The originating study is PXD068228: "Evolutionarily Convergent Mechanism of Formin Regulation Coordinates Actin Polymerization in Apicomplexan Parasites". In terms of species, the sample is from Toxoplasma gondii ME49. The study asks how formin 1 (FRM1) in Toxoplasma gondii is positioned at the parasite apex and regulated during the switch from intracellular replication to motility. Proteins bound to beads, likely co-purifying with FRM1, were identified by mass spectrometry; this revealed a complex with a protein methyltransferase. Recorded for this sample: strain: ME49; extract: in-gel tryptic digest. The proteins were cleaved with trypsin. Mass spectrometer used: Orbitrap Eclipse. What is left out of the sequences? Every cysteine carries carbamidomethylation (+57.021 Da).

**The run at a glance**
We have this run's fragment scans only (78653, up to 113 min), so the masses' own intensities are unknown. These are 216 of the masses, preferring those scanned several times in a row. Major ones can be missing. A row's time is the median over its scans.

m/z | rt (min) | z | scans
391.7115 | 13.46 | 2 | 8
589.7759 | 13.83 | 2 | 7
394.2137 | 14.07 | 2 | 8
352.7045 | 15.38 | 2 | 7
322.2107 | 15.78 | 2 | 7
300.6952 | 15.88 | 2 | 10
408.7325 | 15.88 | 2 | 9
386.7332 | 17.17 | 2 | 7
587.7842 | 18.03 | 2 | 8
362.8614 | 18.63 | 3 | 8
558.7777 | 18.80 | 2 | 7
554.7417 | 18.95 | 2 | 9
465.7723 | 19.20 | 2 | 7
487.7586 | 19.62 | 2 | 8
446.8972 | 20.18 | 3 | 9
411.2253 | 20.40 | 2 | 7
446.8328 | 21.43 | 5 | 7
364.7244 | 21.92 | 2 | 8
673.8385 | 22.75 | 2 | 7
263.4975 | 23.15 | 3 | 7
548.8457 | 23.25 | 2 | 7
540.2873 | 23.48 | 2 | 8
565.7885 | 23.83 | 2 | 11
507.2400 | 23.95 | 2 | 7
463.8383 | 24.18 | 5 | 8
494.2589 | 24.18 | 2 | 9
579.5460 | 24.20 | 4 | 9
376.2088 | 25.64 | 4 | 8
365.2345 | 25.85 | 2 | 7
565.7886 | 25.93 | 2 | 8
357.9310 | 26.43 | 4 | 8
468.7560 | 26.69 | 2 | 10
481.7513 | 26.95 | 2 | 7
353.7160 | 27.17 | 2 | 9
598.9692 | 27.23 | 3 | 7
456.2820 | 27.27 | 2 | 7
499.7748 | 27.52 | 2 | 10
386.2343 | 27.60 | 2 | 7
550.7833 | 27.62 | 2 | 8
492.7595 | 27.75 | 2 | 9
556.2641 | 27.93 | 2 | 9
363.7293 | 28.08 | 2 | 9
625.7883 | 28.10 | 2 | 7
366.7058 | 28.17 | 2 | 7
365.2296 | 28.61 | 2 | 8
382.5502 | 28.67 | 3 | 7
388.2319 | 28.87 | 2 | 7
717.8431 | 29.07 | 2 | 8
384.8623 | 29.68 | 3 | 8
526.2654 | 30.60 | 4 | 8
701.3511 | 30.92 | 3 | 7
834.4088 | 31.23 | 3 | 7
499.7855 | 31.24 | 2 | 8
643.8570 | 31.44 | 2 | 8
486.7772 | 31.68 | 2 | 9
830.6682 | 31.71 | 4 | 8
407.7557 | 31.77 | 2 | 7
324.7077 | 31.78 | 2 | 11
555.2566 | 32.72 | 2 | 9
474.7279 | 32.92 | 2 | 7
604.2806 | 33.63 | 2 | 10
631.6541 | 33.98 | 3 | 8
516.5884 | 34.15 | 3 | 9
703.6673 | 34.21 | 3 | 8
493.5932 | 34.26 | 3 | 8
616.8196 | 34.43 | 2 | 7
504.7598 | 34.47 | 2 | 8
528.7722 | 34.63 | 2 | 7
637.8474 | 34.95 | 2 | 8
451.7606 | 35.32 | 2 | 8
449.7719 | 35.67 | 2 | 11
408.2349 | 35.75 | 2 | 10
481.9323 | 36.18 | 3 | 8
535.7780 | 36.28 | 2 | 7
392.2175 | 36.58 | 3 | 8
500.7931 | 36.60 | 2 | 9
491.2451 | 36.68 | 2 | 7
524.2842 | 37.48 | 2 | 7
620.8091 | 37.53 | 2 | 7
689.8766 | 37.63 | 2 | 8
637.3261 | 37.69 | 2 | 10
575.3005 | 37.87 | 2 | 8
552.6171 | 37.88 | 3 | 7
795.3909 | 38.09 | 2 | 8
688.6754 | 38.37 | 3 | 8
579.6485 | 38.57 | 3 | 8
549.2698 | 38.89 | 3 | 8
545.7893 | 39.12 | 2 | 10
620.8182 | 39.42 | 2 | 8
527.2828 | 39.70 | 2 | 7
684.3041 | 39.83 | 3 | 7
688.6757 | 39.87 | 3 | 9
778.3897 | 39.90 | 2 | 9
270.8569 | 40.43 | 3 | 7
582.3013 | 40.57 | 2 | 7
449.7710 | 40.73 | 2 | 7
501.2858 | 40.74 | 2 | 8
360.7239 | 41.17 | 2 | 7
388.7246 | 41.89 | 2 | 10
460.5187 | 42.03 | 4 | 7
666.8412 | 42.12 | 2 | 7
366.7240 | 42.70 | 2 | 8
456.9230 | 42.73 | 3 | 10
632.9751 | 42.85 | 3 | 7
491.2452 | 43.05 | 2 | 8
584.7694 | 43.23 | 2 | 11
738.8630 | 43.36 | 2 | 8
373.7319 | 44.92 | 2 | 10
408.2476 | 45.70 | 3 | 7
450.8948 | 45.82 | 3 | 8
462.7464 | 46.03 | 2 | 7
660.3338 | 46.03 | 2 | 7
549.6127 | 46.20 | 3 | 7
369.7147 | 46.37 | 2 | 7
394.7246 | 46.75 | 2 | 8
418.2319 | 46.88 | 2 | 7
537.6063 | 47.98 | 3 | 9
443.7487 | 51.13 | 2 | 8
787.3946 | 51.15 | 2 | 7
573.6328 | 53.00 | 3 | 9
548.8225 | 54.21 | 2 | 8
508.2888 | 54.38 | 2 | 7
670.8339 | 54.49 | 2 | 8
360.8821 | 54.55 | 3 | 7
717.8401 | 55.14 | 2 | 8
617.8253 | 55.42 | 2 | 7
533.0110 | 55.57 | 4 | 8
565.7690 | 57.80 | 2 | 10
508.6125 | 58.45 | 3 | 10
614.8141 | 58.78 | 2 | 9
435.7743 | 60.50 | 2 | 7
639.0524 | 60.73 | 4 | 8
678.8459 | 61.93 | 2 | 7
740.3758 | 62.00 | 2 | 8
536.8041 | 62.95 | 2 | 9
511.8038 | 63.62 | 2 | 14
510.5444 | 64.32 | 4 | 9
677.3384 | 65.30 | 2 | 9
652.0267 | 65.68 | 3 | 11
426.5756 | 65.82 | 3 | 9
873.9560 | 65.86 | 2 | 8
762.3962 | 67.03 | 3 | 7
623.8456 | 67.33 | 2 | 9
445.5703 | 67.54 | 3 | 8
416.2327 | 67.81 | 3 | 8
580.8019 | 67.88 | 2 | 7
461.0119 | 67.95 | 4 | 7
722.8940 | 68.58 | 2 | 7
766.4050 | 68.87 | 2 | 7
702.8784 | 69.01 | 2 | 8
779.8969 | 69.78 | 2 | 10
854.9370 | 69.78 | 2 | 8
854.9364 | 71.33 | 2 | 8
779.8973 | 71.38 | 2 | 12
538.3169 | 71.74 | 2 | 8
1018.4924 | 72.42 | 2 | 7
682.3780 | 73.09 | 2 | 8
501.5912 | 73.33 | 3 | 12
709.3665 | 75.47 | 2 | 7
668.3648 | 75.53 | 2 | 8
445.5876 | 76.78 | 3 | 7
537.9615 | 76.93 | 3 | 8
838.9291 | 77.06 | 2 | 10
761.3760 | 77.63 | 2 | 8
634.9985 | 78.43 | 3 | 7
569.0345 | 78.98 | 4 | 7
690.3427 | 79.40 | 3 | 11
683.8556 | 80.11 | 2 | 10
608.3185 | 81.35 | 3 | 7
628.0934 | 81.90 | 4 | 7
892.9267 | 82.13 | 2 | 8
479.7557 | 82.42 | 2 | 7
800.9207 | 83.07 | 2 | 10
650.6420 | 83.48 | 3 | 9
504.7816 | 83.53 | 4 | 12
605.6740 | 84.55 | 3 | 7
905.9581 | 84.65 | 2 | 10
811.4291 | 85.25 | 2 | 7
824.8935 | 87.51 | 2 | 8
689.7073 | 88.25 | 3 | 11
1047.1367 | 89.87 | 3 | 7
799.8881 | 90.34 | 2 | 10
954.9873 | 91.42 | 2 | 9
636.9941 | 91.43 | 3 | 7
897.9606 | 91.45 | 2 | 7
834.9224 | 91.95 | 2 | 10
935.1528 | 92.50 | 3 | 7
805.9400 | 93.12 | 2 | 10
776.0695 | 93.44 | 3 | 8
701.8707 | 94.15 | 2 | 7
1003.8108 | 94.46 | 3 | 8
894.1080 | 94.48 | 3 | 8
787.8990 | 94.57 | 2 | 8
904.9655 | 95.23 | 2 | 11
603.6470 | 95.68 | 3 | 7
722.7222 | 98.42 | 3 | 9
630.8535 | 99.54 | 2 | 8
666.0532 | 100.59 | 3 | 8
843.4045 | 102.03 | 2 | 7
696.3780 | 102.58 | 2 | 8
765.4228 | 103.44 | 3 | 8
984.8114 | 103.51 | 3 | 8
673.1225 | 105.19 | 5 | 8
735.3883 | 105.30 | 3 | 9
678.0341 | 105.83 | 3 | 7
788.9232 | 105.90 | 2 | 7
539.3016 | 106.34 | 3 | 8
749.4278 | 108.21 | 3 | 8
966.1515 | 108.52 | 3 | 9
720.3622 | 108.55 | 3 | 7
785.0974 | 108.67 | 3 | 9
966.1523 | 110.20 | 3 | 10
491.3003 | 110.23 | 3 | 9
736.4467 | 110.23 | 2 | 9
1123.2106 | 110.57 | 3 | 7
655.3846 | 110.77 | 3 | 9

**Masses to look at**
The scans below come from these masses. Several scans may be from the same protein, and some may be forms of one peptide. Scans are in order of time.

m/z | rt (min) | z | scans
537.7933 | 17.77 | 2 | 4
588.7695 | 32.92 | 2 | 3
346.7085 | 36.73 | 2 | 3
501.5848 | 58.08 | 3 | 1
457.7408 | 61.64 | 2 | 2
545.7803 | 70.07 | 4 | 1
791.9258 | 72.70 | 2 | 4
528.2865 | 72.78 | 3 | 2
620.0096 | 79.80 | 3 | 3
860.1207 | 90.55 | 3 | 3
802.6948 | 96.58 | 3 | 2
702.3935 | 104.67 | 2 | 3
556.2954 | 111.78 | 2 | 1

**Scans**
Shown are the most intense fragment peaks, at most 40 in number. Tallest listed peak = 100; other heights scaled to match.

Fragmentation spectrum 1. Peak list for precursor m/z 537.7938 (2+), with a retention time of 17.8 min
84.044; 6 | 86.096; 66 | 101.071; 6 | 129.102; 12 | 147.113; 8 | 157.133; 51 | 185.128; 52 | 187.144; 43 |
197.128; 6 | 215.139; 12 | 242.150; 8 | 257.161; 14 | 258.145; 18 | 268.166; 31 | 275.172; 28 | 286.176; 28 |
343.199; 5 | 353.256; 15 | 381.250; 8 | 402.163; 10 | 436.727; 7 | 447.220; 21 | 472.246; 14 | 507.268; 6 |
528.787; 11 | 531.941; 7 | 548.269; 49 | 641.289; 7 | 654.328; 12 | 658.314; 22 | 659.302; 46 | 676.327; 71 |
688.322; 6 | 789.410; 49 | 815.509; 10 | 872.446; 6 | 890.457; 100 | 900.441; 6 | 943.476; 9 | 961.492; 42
Peak annotations: 147.113 = y1 +K, 275.172 = y2 +Q, 447.220 = y4 +GD, 548.269 = y5 +T, 676.327 = y6 +Q, 789.410 = y7 +I, 890.457 = y8 +T, 961.492 = y9 +A, 185.128 = b2 +LA, 286.176 = b3 +T, 129.102 = y1-H2O, 257.161 = y2-H2O, 258.145 = y2-NH3, 658.314 = y6-H2O, 659.302 = y6-NH3, 872.446 = y8-H2O, 436.727 = y8-H2O²⁺, 943.476 = y9-H2O, 472.246 = y9-H2O²⁺, 268.166 = b3-H2O, 381.250 = b4-H2O, 157.133 = a2, 528.787 = parent-H2O²⁺, 187.144 = internal-TI-CO, 197.128 = internal-TI-H2O, 215.139 = internal-TI, 242.150 = internal-IQ, 343.199 = internal-TIQ, 402.163 = internal-QTGD, 84.044 = Q-NH3 immonium, 86.096 = L/I immonium, 101.071 = Q immonium
Match: LATIQTGDQK, very strong, 99%
Protein: Lanthionine synthetase C family protein (TGME49_213730, S8FC38)

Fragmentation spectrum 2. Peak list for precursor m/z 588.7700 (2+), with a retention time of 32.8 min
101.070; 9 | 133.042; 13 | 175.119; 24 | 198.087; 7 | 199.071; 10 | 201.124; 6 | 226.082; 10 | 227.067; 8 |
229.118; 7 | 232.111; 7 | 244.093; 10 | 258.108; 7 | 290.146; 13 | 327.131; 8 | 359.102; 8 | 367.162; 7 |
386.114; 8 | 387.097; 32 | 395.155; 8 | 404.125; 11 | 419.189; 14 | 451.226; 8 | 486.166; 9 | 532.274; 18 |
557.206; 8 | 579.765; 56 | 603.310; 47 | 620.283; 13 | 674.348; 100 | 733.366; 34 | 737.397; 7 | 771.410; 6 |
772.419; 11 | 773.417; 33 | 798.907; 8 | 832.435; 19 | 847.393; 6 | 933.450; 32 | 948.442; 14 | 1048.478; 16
Peak annotations: 175.119 = y1 +R, 290.146 = y2 +D, 419.189 = y3 +E, 532.274 = y4 +L, 603.310 = y5 +A, 674.348 = y6 +A, 773.417 = y7 +V, 933.450 = y8 +C, 1048.478 = y9 +D, 244.093 = b2 +QD, 404.125 = b3 +C, 226.082 = b2-H2O, 227.067 = b2-NH3, 386.114 = b3-H2O, 387.097 = b3-NH3, 486.166 = b4-NH3, 557.206 = b5-NH3, 101.070 = a1, 579.765 = parent-H2O²⁺, 133.042 = C(cam) immonium
Match: QDCVAALEDR, very strong, 99%
Protein: Lanthionine synthetase C family protein (TGME49_213730, S8FC38)

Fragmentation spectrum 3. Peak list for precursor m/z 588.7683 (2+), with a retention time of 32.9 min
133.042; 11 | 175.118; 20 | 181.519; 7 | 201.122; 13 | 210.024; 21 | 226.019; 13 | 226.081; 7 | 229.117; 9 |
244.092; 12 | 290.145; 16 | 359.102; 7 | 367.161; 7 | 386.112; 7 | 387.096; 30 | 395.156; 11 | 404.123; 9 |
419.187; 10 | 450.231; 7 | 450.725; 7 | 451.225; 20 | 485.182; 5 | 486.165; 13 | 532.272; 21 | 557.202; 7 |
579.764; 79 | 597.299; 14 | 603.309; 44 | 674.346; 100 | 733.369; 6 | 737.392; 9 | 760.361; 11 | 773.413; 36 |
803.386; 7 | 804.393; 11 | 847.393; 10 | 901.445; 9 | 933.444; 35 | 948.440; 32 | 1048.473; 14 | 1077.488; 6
The same precursor as scan 2 and at about the same time. Recurring here: scan 2's y2, y3, y4, y5, y6, y7, y8 and y9.
Peak annotations: 175.118 = y1 +R, 290.145 = y2 +D, 419.187 = y3 +E, 532.272 = y4 +L, 603.309 = y5 +A, 674.346 = y6 +A, 773.413 = y7 +V, 933.444 = y8 +C, 1048.473 = y9 +D, 244.092 = b2 +QD, 404.123 = b3 +C, 226.081 = b2-H2O, 386.112 = b3-H2O, 387.096 = b3-NH3, 485.182 = b4-H2O, 486.165 = b4-NH3, 557.202 = b5-NH3, 579.764 = parent-H2O²⁺, 133.042 = C(cam) immonium
Match: QDCVAALEDR, very strong, 99%
Protein: Lanthionine synthetase C family protein (TGME49_213730, S8FC38)
Likely co-fragmented peptide: VETSYFSSTR/2 at m/z 588.78, with 229.117 = b2, 450.231 = y4, 597.299 = y5, 760.361 = y6, 847.393 = y7, 948.440 = y8, 1077.488 = y9

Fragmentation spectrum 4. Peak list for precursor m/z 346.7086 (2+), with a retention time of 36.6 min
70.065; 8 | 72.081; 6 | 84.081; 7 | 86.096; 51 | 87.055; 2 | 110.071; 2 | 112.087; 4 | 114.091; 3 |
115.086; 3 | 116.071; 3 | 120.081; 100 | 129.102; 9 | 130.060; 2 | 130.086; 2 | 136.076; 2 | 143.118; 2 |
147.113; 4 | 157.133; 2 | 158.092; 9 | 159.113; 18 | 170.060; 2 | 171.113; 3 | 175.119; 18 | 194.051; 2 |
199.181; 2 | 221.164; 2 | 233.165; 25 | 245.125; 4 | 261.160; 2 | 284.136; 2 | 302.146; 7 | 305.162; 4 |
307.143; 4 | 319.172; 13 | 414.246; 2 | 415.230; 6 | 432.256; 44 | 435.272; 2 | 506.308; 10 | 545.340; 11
Peak annotations: none made
Match: unknown

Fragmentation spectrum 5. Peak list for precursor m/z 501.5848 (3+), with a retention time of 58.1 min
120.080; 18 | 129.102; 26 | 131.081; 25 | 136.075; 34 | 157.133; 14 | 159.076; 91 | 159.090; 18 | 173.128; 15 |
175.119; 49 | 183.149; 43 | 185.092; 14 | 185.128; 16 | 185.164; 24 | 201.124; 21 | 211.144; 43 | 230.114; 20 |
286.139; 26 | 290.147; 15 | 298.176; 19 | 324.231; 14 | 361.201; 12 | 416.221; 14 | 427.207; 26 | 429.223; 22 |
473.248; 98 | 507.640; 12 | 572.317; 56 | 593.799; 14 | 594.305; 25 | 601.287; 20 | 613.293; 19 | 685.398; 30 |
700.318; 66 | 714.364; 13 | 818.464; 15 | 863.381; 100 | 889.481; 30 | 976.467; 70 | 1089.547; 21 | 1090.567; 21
Peak annotations: 175.119 = y1 +R, 290.147 = y2 +D, 427.207 = y3 +H, 613.293 = y4 +W, 700.318 = y5 +S, 863.381 = y6 +Y, 976.467 = y7 +L, 1089.547 = y8 +L, 593.799 = y9²⁺ +P, 159.076 = b2 +TG, 230.114 = b3 +A, 131.081 = a2, 183.149 = internal-PL-CO, 185.092 = internal-SP, 211.144 = internal-PL, 298.176 = internal-SPL, 324.231 = internal-PLL, 136.075 = Y immonium, 159.090 = W immonium
Match: TGASPLLYSWHDR, very strong, 99%
Protein: Lanthionine synthetase C family protein (TGME49_213730, S8FC38)

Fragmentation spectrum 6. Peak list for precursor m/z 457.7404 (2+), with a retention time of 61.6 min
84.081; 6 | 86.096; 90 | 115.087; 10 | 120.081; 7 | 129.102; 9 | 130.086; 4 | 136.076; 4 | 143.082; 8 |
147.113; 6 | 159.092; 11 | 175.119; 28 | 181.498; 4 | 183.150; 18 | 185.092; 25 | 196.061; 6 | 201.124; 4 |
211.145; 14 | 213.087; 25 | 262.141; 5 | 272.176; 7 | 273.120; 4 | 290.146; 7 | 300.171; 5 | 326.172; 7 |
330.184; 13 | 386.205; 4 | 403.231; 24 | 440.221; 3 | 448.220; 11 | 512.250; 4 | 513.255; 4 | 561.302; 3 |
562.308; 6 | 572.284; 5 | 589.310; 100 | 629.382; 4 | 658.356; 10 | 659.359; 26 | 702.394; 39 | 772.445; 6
Peak annotations: 175.119 = y1 +R, 290.146 = y2 +D, 403.231 = y3 +L, 589.310 = y4 +W, 702.394 = y5 +I, 213.087 = b2 +DP, 326.172 = b3 +I, 512.250 = b4 +W, 273.120 = y2-NH3, 386.205 = y3-NH3, 572.284 = y4-NH3, 185.092 = a2, 183.150 = internal-PI-CO, 211.145 = internal-PI, 272.176 = internal-IW-CO, 300.171 = internal-IW, 86.096 = L/I immonium, 159.092 = W immonium
Match: DPIWLDR, very strong, 99%
Protein: Lanthionine synthetase C family protein (TGME49_213730, S8FC38)

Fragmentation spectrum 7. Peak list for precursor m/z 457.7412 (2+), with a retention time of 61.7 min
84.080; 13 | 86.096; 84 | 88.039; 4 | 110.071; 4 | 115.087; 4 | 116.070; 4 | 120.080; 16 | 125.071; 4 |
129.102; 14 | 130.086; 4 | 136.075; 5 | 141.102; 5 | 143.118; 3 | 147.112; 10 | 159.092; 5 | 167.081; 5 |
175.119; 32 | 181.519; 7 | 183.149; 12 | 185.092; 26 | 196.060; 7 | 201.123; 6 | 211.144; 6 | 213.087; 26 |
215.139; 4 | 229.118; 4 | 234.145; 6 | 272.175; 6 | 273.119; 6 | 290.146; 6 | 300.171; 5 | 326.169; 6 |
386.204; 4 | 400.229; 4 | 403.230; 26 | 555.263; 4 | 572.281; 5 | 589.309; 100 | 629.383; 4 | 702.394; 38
Same precursor as scan 6 and at about the same time. The peaks in common include that scan's b2, b3, y1, y2, y3, y4 and y5.
Peak annotations: 175.119 = y1 +R, 290.146 = y2 +D, 403.230 = y3 +L, 589.309 = y4 +W, 702.394 = y5 +I, 400.229 = y6²⁺ +P, 213.087 = b2 +DP, 326.169 = b3 +I, 273.119 = y2-NH3, 386.204 = y3-NH3, 572.281 = y4-NH3, 88.039 = a1, 185.092 = a2, 183.149 = internal-PI-CO, 201.123 = internal-LD-CO, 211.144 = internal-PI, 229.118 = internal-LD, 272.175 = internal-IW-CO, 300.171 = internal-IW, 86.096 = L/I immonium, 159.092 = W immonium
Match: DPIWLDR, very strong, 99%
Protein: Lanthionine synthetase C family protein (TGME49_213730, S8FC38)

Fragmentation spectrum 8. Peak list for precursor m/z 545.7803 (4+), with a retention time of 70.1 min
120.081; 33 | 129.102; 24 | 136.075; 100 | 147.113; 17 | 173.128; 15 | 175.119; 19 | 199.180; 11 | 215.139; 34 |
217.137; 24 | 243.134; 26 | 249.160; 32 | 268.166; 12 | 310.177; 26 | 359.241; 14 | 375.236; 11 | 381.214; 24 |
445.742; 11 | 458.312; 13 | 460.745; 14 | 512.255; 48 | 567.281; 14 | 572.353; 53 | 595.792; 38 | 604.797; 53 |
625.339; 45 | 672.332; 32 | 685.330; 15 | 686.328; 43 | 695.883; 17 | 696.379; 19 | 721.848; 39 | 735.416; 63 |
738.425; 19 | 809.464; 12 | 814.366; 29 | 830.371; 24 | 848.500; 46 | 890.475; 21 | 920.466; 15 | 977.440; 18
Peak annotations: 147.113 = y1 +K, 310.177 = y2 +Y, 381.214 = y3 +A, 512.255 = y4 +M, 625.339 = y5 +L, 738.425 = y6 +L, 809.464 = y7 +A, 460.745 = b9²⁺, 604.797 = b13²⁺, 686.328 = b14²⁺ +Y, 721.848 = b15²⁺ +A, 129.102 = y1-H2O, 567.281 = b12-H2O²⁺, 595.792 = b13-H2O²⁺, 268.166 = internal-PGI, 136.075 = Y immonium
Match: KGPGICHGISGSGYALLMAYK, strong, 90%
Protein: Lanthionine synthetase C family protein (TGME49_213730, S8FC38)

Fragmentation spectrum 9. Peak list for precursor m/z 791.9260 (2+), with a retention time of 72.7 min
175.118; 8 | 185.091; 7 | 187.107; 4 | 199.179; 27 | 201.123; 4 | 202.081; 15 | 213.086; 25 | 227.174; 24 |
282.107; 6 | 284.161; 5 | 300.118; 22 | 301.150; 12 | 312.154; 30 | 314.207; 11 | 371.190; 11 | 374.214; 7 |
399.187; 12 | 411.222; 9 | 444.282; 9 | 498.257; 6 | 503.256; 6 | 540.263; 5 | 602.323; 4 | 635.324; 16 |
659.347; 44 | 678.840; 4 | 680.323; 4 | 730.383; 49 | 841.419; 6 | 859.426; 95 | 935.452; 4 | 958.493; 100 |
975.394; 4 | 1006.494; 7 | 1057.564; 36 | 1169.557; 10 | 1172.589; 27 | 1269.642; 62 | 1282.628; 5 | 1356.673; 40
Peak annotations: 175.118 = y1 +R, 374.214 = y3 +QA, 503.256 = y4 +E, 602.323 = y5 +V, 659.347 = y6 +G, 730.383 = y7 +A, 859.426 = y8 +E, 958.493 = y9 +V, 1057.564 = y10 +V, 1172.589 = y11 +D, 1269.642 = y12 +P, 635.324 = y12²⁺, 1356.673 = y13 +S, 678.840 = y13²⁺, 227.174 = b2 +LL, 314.207 = b3 +S, 841.419 = y8-H2O, 199.179 = a2, 185.091 = internal-SP, 201.123 = internal-LS, 213.086 = internal-PD, 282.107 = internal-SPD-H2O, 300.118 = internal-SPD, 312.154 = internal-PDV, 399.187 = internal-SPDV, 411.222 = internal-PDVV, 540.263 = internal-PDVVE
Match: LLSPDVVEAGVEQAR, very strong, 99%
Protein: Lanthionine synthetase C family protein (TGME49_213730, S8FC38)

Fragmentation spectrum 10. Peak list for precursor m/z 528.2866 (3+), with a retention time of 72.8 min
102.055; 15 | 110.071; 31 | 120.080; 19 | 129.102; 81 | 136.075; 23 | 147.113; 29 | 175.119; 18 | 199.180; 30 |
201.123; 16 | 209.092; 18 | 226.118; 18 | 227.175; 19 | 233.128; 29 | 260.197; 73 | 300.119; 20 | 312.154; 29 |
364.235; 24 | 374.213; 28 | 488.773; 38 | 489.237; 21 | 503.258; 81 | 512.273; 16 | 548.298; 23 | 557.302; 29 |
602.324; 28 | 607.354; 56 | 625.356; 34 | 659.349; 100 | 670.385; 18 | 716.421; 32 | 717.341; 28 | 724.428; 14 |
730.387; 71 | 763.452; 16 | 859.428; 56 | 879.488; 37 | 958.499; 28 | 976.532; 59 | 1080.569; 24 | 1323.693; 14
The same neutral mass as scan 9, at another charge and at about the same time. Recurring here: that scan's y1, y3, y4, y5, y6, y7, y8 and y9.
Peak annotations: 175.119 = y1 +R, 374.213 = y3 +QA, 503.258 = y4 +E, 602.324 = y5 +V, 659.349 = y6 +G, 730.387 = y7 +A, 859.428 = y8 +E, 958.499 = y9 +V, 227.175 = b2 +LL, 625.356 = b6, 724.428 = b7 +V, 199.180 = a2, 201.123 = internal-LS, 300.119 = internal-SPD, 312.154 = internal-PDV, 102.055 = E immonium
Match: LLSPDVVEAGVEQAR, very strong, 99%
Protein: Lanthionine synthetase C family protein (TGME49_213730, S8FC38)

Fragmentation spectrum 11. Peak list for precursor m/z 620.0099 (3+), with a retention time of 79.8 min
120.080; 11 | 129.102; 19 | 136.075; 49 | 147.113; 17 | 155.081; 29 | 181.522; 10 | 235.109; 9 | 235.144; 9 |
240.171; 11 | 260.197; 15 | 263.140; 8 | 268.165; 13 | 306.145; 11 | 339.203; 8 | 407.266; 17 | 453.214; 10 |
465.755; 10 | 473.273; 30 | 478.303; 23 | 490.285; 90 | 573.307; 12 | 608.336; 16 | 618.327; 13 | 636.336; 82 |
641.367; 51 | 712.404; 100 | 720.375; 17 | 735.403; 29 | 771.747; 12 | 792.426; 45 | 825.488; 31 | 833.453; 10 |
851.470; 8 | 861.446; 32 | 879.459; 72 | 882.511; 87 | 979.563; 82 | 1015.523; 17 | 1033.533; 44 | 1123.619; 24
Peak annotations: 147.113 = y1 +K, 260.197 = y2 +L, 407.266 = y3 +F, 478.303 = y4 +A, 641.367 = y5 +Y, 712.404 = y6 +A, 825.488 = y7 +I, 882.511 = y8 +G, 979.563 = y9 +P, 490.285 = y9²⁺, 1123.619 = y11 +GS, 473.273 = b5, 636.336 = b6 +Y, 735.403 = b7 +V, 792.426 = b8 +G, 879.459 = b9 +S, 1033.533 = b11 +PG, 129.102 = y1-H2O, 618.327 = b6-H2O, 861.446 = b9-H2O, 1015.523 = b11-H2O, 155.081 = internal-PG, 235.109 = internal-AY, 235.144 = internal-VY-CO, 263.140 = internal-VY, 268.165 = internal-PGI, 306.145 = internal-AYA, 339.203 = internal-PGIA, 453.214 = internal-AYAF, 573.307 = internal-PGIAYA, 120.080 = F immonium, 136.075 = Y immonium
Match: KGSTVYVGSPGIAYAFLK, very strong, 99%
Protein: Lanthionine synthetase C family protein (TGME49_213730, S8FC38)

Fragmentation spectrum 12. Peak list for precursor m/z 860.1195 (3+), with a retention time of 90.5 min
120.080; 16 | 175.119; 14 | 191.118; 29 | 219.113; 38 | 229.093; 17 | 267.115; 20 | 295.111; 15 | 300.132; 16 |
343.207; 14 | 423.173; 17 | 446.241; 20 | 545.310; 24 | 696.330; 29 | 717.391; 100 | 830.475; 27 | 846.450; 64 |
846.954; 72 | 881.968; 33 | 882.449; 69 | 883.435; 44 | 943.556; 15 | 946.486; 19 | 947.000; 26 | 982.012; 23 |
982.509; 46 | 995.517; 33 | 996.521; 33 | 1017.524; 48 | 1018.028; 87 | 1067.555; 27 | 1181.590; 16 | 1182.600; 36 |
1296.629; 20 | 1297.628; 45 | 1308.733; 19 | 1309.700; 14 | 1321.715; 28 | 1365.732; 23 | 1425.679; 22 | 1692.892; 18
Peak annotations: 175.119 = y1 +R, 717.391 = y7, 830.475 = y8 +I, 943.556 = y9 +L, 1365.732 = y13, 846.450 = y17²⁺, 881.968 = y18²⁺ +A, 946.486 = y19²⁺ +E, 982.012 = y20²⁺ +A, 1017.524 = y21²⁺ +A, 219.113 = b2 +AF, 446.241 = b4 +LN, 545.310 = b5 +V, 191.118 = a2, 120.080 = F immonium, 846.954 = y17²⁺+i, 982.509 = y20²⁺+i, 1018.028 = y21²⁺+i
Match: AFLNVAAEAPASAGPMHLIPGTSSLR, very strong, 99%
Protein: Lanthionine synthetase C family protein (TGME49_213730, S8FC38)
Likely co-fragmented peptide: M[Oxidation]FQDWLSVYATADR/2 at m/z 859.89, with 295.111 = b2, 423.173 = b3, 696.330 = y6, 995.517 = y9, 1181.590 = y10, 1296.629 = y11

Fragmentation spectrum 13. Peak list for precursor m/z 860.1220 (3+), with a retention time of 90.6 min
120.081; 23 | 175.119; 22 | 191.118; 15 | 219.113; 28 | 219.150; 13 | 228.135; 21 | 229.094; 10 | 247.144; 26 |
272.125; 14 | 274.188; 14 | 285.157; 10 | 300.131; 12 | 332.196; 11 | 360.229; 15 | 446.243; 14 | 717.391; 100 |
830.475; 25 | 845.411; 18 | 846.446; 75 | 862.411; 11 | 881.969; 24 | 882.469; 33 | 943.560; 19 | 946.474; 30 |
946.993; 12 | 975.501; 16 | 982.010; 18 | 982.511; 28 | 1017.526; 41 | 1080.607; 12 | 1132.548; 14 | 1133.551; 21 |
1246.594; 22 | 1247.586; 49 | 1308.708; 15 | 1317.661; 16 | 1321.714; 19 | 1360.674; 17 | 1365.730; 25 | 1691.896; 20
The same precursor as scan 12 and at about the same time. Recurring here: that scan's y8, y9, y13, y17²⁺, y18²⁺, y19²⁺, y20²⁺ and y21²⁺.
Peak annotations: 175.119 = y1 +R, 717.391 = y7, 830.475 = y8 +I, 943.560 = y9 +L, 1080.607 = y10 +H, 1308.708 = y12 +PM, 1365.730 = y13 +G, 1691.896 = y17, 846.446 = y17²⁺, 881.969 = y18²⁺ +A, 946.474 = y19²⁺ +E, 982.010 = y20²⁺ +A, 1017.526 = y21²⁺ +A, 219.113 = b2 +AF, 332.196 = b3 +L, 446.243 = b4 +N, 191.118 = a2, 228.135 = internal-LN, 272.125 = internal-AAE, 285.157 = internal-NVA, 120.081 = F immonium, 882.469 = y18²⁺+i, 982.511 = y20²⁺+i
Match: AFLNVAAEAPASAGPMHLIPGTSSLR, very strong, 99%
Protein: Lanthionine synthetase C family protein (TGME49_213730, S8FC38)

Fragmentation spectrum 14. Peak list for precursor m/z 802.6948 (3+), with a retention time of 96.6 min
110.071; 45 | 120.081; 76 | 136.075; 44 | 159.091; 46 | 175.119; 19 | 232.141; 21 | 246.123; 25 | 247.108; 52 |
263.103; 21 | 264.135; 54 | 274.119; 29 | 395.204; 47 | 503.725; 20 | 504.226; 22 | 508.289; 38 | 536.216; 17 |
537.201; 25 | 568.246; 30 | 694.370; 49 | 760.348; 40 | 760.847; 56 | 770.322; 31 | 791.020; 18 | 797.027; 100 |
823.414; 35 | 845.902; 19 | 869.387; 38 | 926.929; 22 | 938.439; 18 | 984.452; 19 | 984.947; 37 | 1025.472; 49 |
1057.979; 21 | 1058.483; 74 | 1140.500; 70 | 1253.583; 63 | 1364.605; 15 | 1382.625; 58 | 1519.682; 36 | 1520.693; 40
Peak annotations: 175.119 = y1 +R, 232.141 = y2 +G, 395.204 = y3 +Y, 508.289 = y4 +L, 694.370 = y5 +W, 823.414 = y6 +E, 938.439 = y7 +D, 1025.472 = y8 +S, 1140.500 = y9 +D, 1253.583 = y10 +L, 1382.625 = y11 +E, 1519.682 = y12 +H, 760.348 = y12²⁺, 926.929 = y15²⁺ +YAV, 984.452 = y16²⁺ +D, 1057.979 = y17²⁺ +F, 274.119 = b2-H2O, 536.216 = b4-H2O, 537.201 = b4-NH3, 770.322 = b6-H2O, 869.387 = b7-H2O, 503.725 = b8-H2O²⁺, 568.246 = b9-H2O²⁺, 264.135 = a2, 797.027 = parent-NH3³⁺, 263.103 = internal-FD, 110.071 = H immonium, 120.081 = F immonium, 136.075 = Y immonium, 159.091 = W immonium, 504.226 = b8-H2O²⁺+i, 760.847 = y12²⁺+i, 984.947 = y16²⁺+i, 1520.693 = y12+i
Match: QYFDYAVHELDSDEWLYGR, very strong, 99%
Protein: Lanthionine synthetase C family protein (TGME49_213730, S8FC38)

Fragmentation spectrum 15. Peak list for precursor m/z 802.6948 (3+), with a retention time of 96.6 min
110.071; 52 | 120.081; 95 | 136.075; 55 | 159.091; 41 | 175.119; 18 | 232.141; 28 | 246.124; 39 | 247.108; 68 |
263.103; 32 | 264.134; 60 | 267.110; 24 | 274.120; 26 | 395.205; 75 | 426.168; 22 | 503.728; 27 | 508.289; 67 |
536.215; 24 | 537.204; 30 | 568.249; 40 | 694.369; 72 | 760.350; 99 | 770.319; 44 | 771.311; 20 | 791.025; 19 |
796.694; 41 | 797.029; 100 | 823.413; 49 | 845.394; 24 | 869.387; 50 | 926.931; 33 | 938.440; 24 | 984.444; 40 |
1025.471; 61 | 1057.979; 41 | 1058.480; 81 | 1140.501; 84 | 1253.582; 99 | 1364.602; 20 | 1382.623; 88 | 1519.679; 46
The same precursor as scan 14 and at about the same time. The peaks in common include scan 14's y9, y10, y11, y12, y12²⁺, y15²⁺, y16²⁺ and y17²⁺.
Peak annotations: 175.119 = y1 +R, 232.141 = y2 +G, 395.205 = y3 +Y, 508.289 = y4 +L, 694.369 = y5 +W, 823.413 = y6 +E, 938.440 = y7 +D, 1025.471 = y8 +S, 1140.501 = y9 +D, 1253.582 = y10 +L, 1382.623 = y11 +E, 1519.679 = y12 +H, 760.350 = y12²⁺, 845.394 = y14²⁺ +AV, 926.931 = y15²⁺ +Y, 984.444 = y16²⁺ +D, 1057.979 = y17²⁺ +F, 274.120 = b2-H2O, 536.215 = b4-H2O, 537.204 = b4-NH3, 770.319 = b6-H2O, 869.387 = b7-H2O, 503.728 = b8-H2O²⁺, 568.249 = b9-H2O²⁺, 264.134 = a2, 796.694 = parent-H2O³⁺, 263.103 = internal-FD, 267.110 = internal-HE, 426.168 = internal-YFD, 110.071 = H immonium, 120.081 = F immonium, 136.075 = Y immonium, 159.091 = W immonium, 797.029 = parent-H2O³⁺+i, 1058.480 = y17²⁺+i
Match: QYFDYAVHELDSDEWLYGR, very strong, 99%
Protein: Lanthionine synthetase C family protein (TGME49_213730, S8FC38)

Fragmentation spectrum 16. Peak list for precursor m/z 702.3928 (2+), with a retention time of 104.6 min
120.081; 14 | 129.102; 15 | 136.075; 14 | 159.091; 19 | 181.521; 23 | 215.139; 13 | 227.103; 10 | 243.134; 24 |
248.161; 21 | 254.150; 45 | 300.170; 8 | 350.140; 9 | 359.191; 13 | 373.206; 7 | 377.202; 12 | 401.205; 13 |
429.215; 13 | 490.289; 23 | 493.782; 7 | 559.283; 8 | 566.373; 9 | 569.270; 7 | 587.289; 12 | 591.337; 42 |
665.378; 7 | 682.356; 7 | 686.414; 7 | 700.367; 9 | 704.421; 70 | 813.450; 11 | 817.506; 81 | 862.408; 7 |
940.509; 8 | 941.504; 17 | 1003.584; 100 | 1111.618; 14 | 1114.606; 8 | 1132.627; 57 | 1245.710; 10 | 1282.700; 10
Peak annotations: 248.161 = y2 +TK, 377.202 = y3 +E, 490.289 = y4 +L, 591.337 = y5 +T, 704.421 = y6 +L, 817.506 = y7 +L, 1003.584 = y8 +W, 1132.627 = y9 +E, 1245.710 = y10 +L, 401.205 = b4, 587.289 = b5 +W, 700.367 = b6 +L, 813.450 = b7 +L, 129.102 = y1-H2O, 359.191 = y3-H2O, 686.414 = y6-H2O, 493.782 = y8-NH3²⁺, 1114.606 = y9-H2O, 665.378 = y11-NH3²⁺, 254.150 = b3-H2O, 569.270 = b5-H2O, 682.356 = b6-H2O, 373.206 = a4, 215.139 = internal-TL, 243.134 = internal-LE, 300.170 = internal-WL, 429.215 = internal-LEW, 159.091 = W immonium
Match: GTLEWLLTLETK, very strong, 99%
Protein: Lanthionine synthetase C family protein (TGME49_213730, S8FC38)

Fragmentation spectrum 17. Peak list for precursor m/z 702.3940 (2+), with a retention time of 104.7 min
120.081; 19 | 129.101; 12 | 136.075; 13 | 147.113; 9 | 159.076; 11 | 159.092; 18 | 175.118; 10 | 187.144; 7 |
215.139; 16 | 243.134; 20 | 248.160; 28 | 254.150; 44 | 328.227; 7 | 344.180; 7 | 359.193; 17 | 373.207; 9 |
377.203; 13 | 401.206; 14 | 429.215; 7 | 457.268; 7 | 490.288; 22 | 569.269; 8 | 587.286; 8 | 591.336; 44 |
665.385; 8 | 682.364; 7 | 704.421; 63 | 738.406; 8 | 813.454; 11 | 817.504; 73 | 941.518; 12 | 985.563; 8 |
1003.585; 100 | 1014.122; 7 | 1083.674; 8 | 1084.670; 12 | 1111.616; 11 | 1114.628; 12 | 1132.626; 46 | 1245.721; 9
Same precursor as scan 16 and at about the same time. The peaks in common include that scan's y3, y4, y5, y6, y7, y8, y9 and y10.
Peak annotations: 147.113 = y1 +K, 248.160 = y2 +T, 377.203 = y3 +E, 490.288 = y4 +L, 591.336 = y5 +T, 704.421 = y6 +L, 817.504 = y7 +L, 1003.585 = y8 +W, 1132.626 = y9 +E, 1245.721 = y10 +L, 159.076 = b2 +GT, 401.206 = b4 +LE, 587.286 = b5 +W, 813.454 = b7 +LL, 129.101 = y1-H2O, 359.193 = y3-H2O, 985.563 = y8-H2O, 1114.628 = y9-H2O, 254.150 = b3-H2O, 569.269 = b5-H2O, 682.364 = b6-H2O, 373.207 = a4, 187.144 = internal-TL-CO, 215.139 = internal-TL, 243.134 = internal-LE, 344.180 = internal-TLE, 429.215 = internal-LEW, 457.268 = internal-LTLE, 159.092 = W immonium
Match: GTLEWLLTLETK, very strong, 99%
Protein: Lanthionine synthetase C family protein (TGME49_213730, S8FC38)

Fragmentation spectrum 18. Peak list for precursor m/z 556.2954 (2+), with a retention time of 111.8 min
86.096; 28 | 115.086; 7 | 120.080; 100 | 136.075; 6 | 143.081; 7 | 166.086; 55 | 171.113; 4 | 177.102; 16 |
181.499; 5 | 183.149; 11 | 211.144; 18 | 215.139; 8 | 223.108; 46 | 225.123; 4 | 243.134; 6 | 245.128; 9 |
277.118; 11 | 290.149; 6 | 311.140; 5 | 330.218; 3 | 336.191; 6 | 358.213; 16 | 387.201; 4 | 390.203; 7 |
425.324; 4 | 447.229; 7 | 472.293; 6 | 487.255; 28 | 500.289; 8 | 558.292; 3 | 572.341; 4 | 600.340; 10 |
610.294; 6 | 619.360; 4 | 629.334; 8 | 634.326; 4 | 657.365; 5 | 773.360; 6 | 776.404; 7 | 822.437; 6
Peak annotations: 166.086 = y1 +F, 223.108 = y2 +G, 336.191 = y3 +L, 822.437 = y7, 143.081 = b2 +AA, 290.149 = b3 +F, 387.201 = b4 +P, 500.289 = b5 +L, 776.404 = b7 +FE, 115.086 = a2, 472.293 = a5, 171.113 = internal-LG, 183.149 = internal-PL-CO, 211.144 = internal-PL, 215.139 = internal-EL-CO, 225.123 = internal-EL-H2O, 243.134 = internal-EL, 245.128 = internal-FP, 277.118 = internal-FE, 358.213 = internal-FPL, 390.203 = internal-LFE, 487.255 = internal-PLFE, 600.340 = internal-PLFEL, 86.096 = L/I immonium, 120.080 = F immonium
Match: AAFPLFELGF, very strong, 99%
Protein: Lanthionine synthetase C family protein (TGME49_213730, S8FC38)

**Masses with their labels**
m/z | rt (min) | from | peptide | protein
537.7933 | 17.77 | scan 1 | LATIQTGDQK | Lanthionine synthetase C family protein (S8FC38)
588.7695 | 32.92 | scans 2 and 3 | QDCVAALEDR | Lanthionine synthetase C family protein (S8FC38)
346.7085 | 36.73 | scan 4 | not assigned | -
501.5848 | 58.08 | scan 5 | TGASPLLYSWHDR | Lanthionine synthetase C family protein (S8FC38)
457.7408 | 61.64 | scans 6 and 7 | DPIWLDR | Lanthionine synthetase C family protein (S8FC38)
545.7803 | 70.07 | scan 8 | KGPGICHGISGSGYALLMAYK | Lanthionine synthetase C family protein (S8FC38)
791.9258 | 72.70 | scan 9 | LLSPDVVEAGVEQAR | Lanthionine synthetase C family protein (S8FC38)
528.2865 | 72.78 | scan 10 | LLSPDVVEAGVEQAR | Lanthionine synthetase C family protein (S8FC38)
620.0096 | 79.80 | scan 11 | KGSTVYVGSPGIAYAFLK | Lanthionine synthetase C family protein (S8FC38)
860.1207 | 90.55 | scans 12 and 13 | AFLNVAAEAPASAGPMHLIPGTSSLR | Lanthionine synthetase C family protein (S8FC38)
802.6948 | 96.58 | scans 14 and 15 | QYFDYAVHELDSDEWLYGR | Lanthionine synthetase C family protein (S8FC38)
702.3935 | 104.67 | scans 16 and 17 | GTLEWLLTLETK | Lanthionine synthetase C family protein (S8FC38)
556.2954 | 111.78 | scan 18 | AAFPLFELGF | Lanthionine synthetase C family protein (S8FC38)

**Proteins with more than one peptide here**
- Scans 1, 2, 3, 5, 6, 7, 8, 9, 10, 11, 12, 13, 14, 15, 16, 17 and 18: 11 peptides of Lanthionine synthetase C family protein (TGME49_213730, S8FC38). These scans cover residues 11-46, 64-91, 101-115, 162-180, 221-233, 267-278, 338-358, 362-368 and 415-424 of its 424 residues.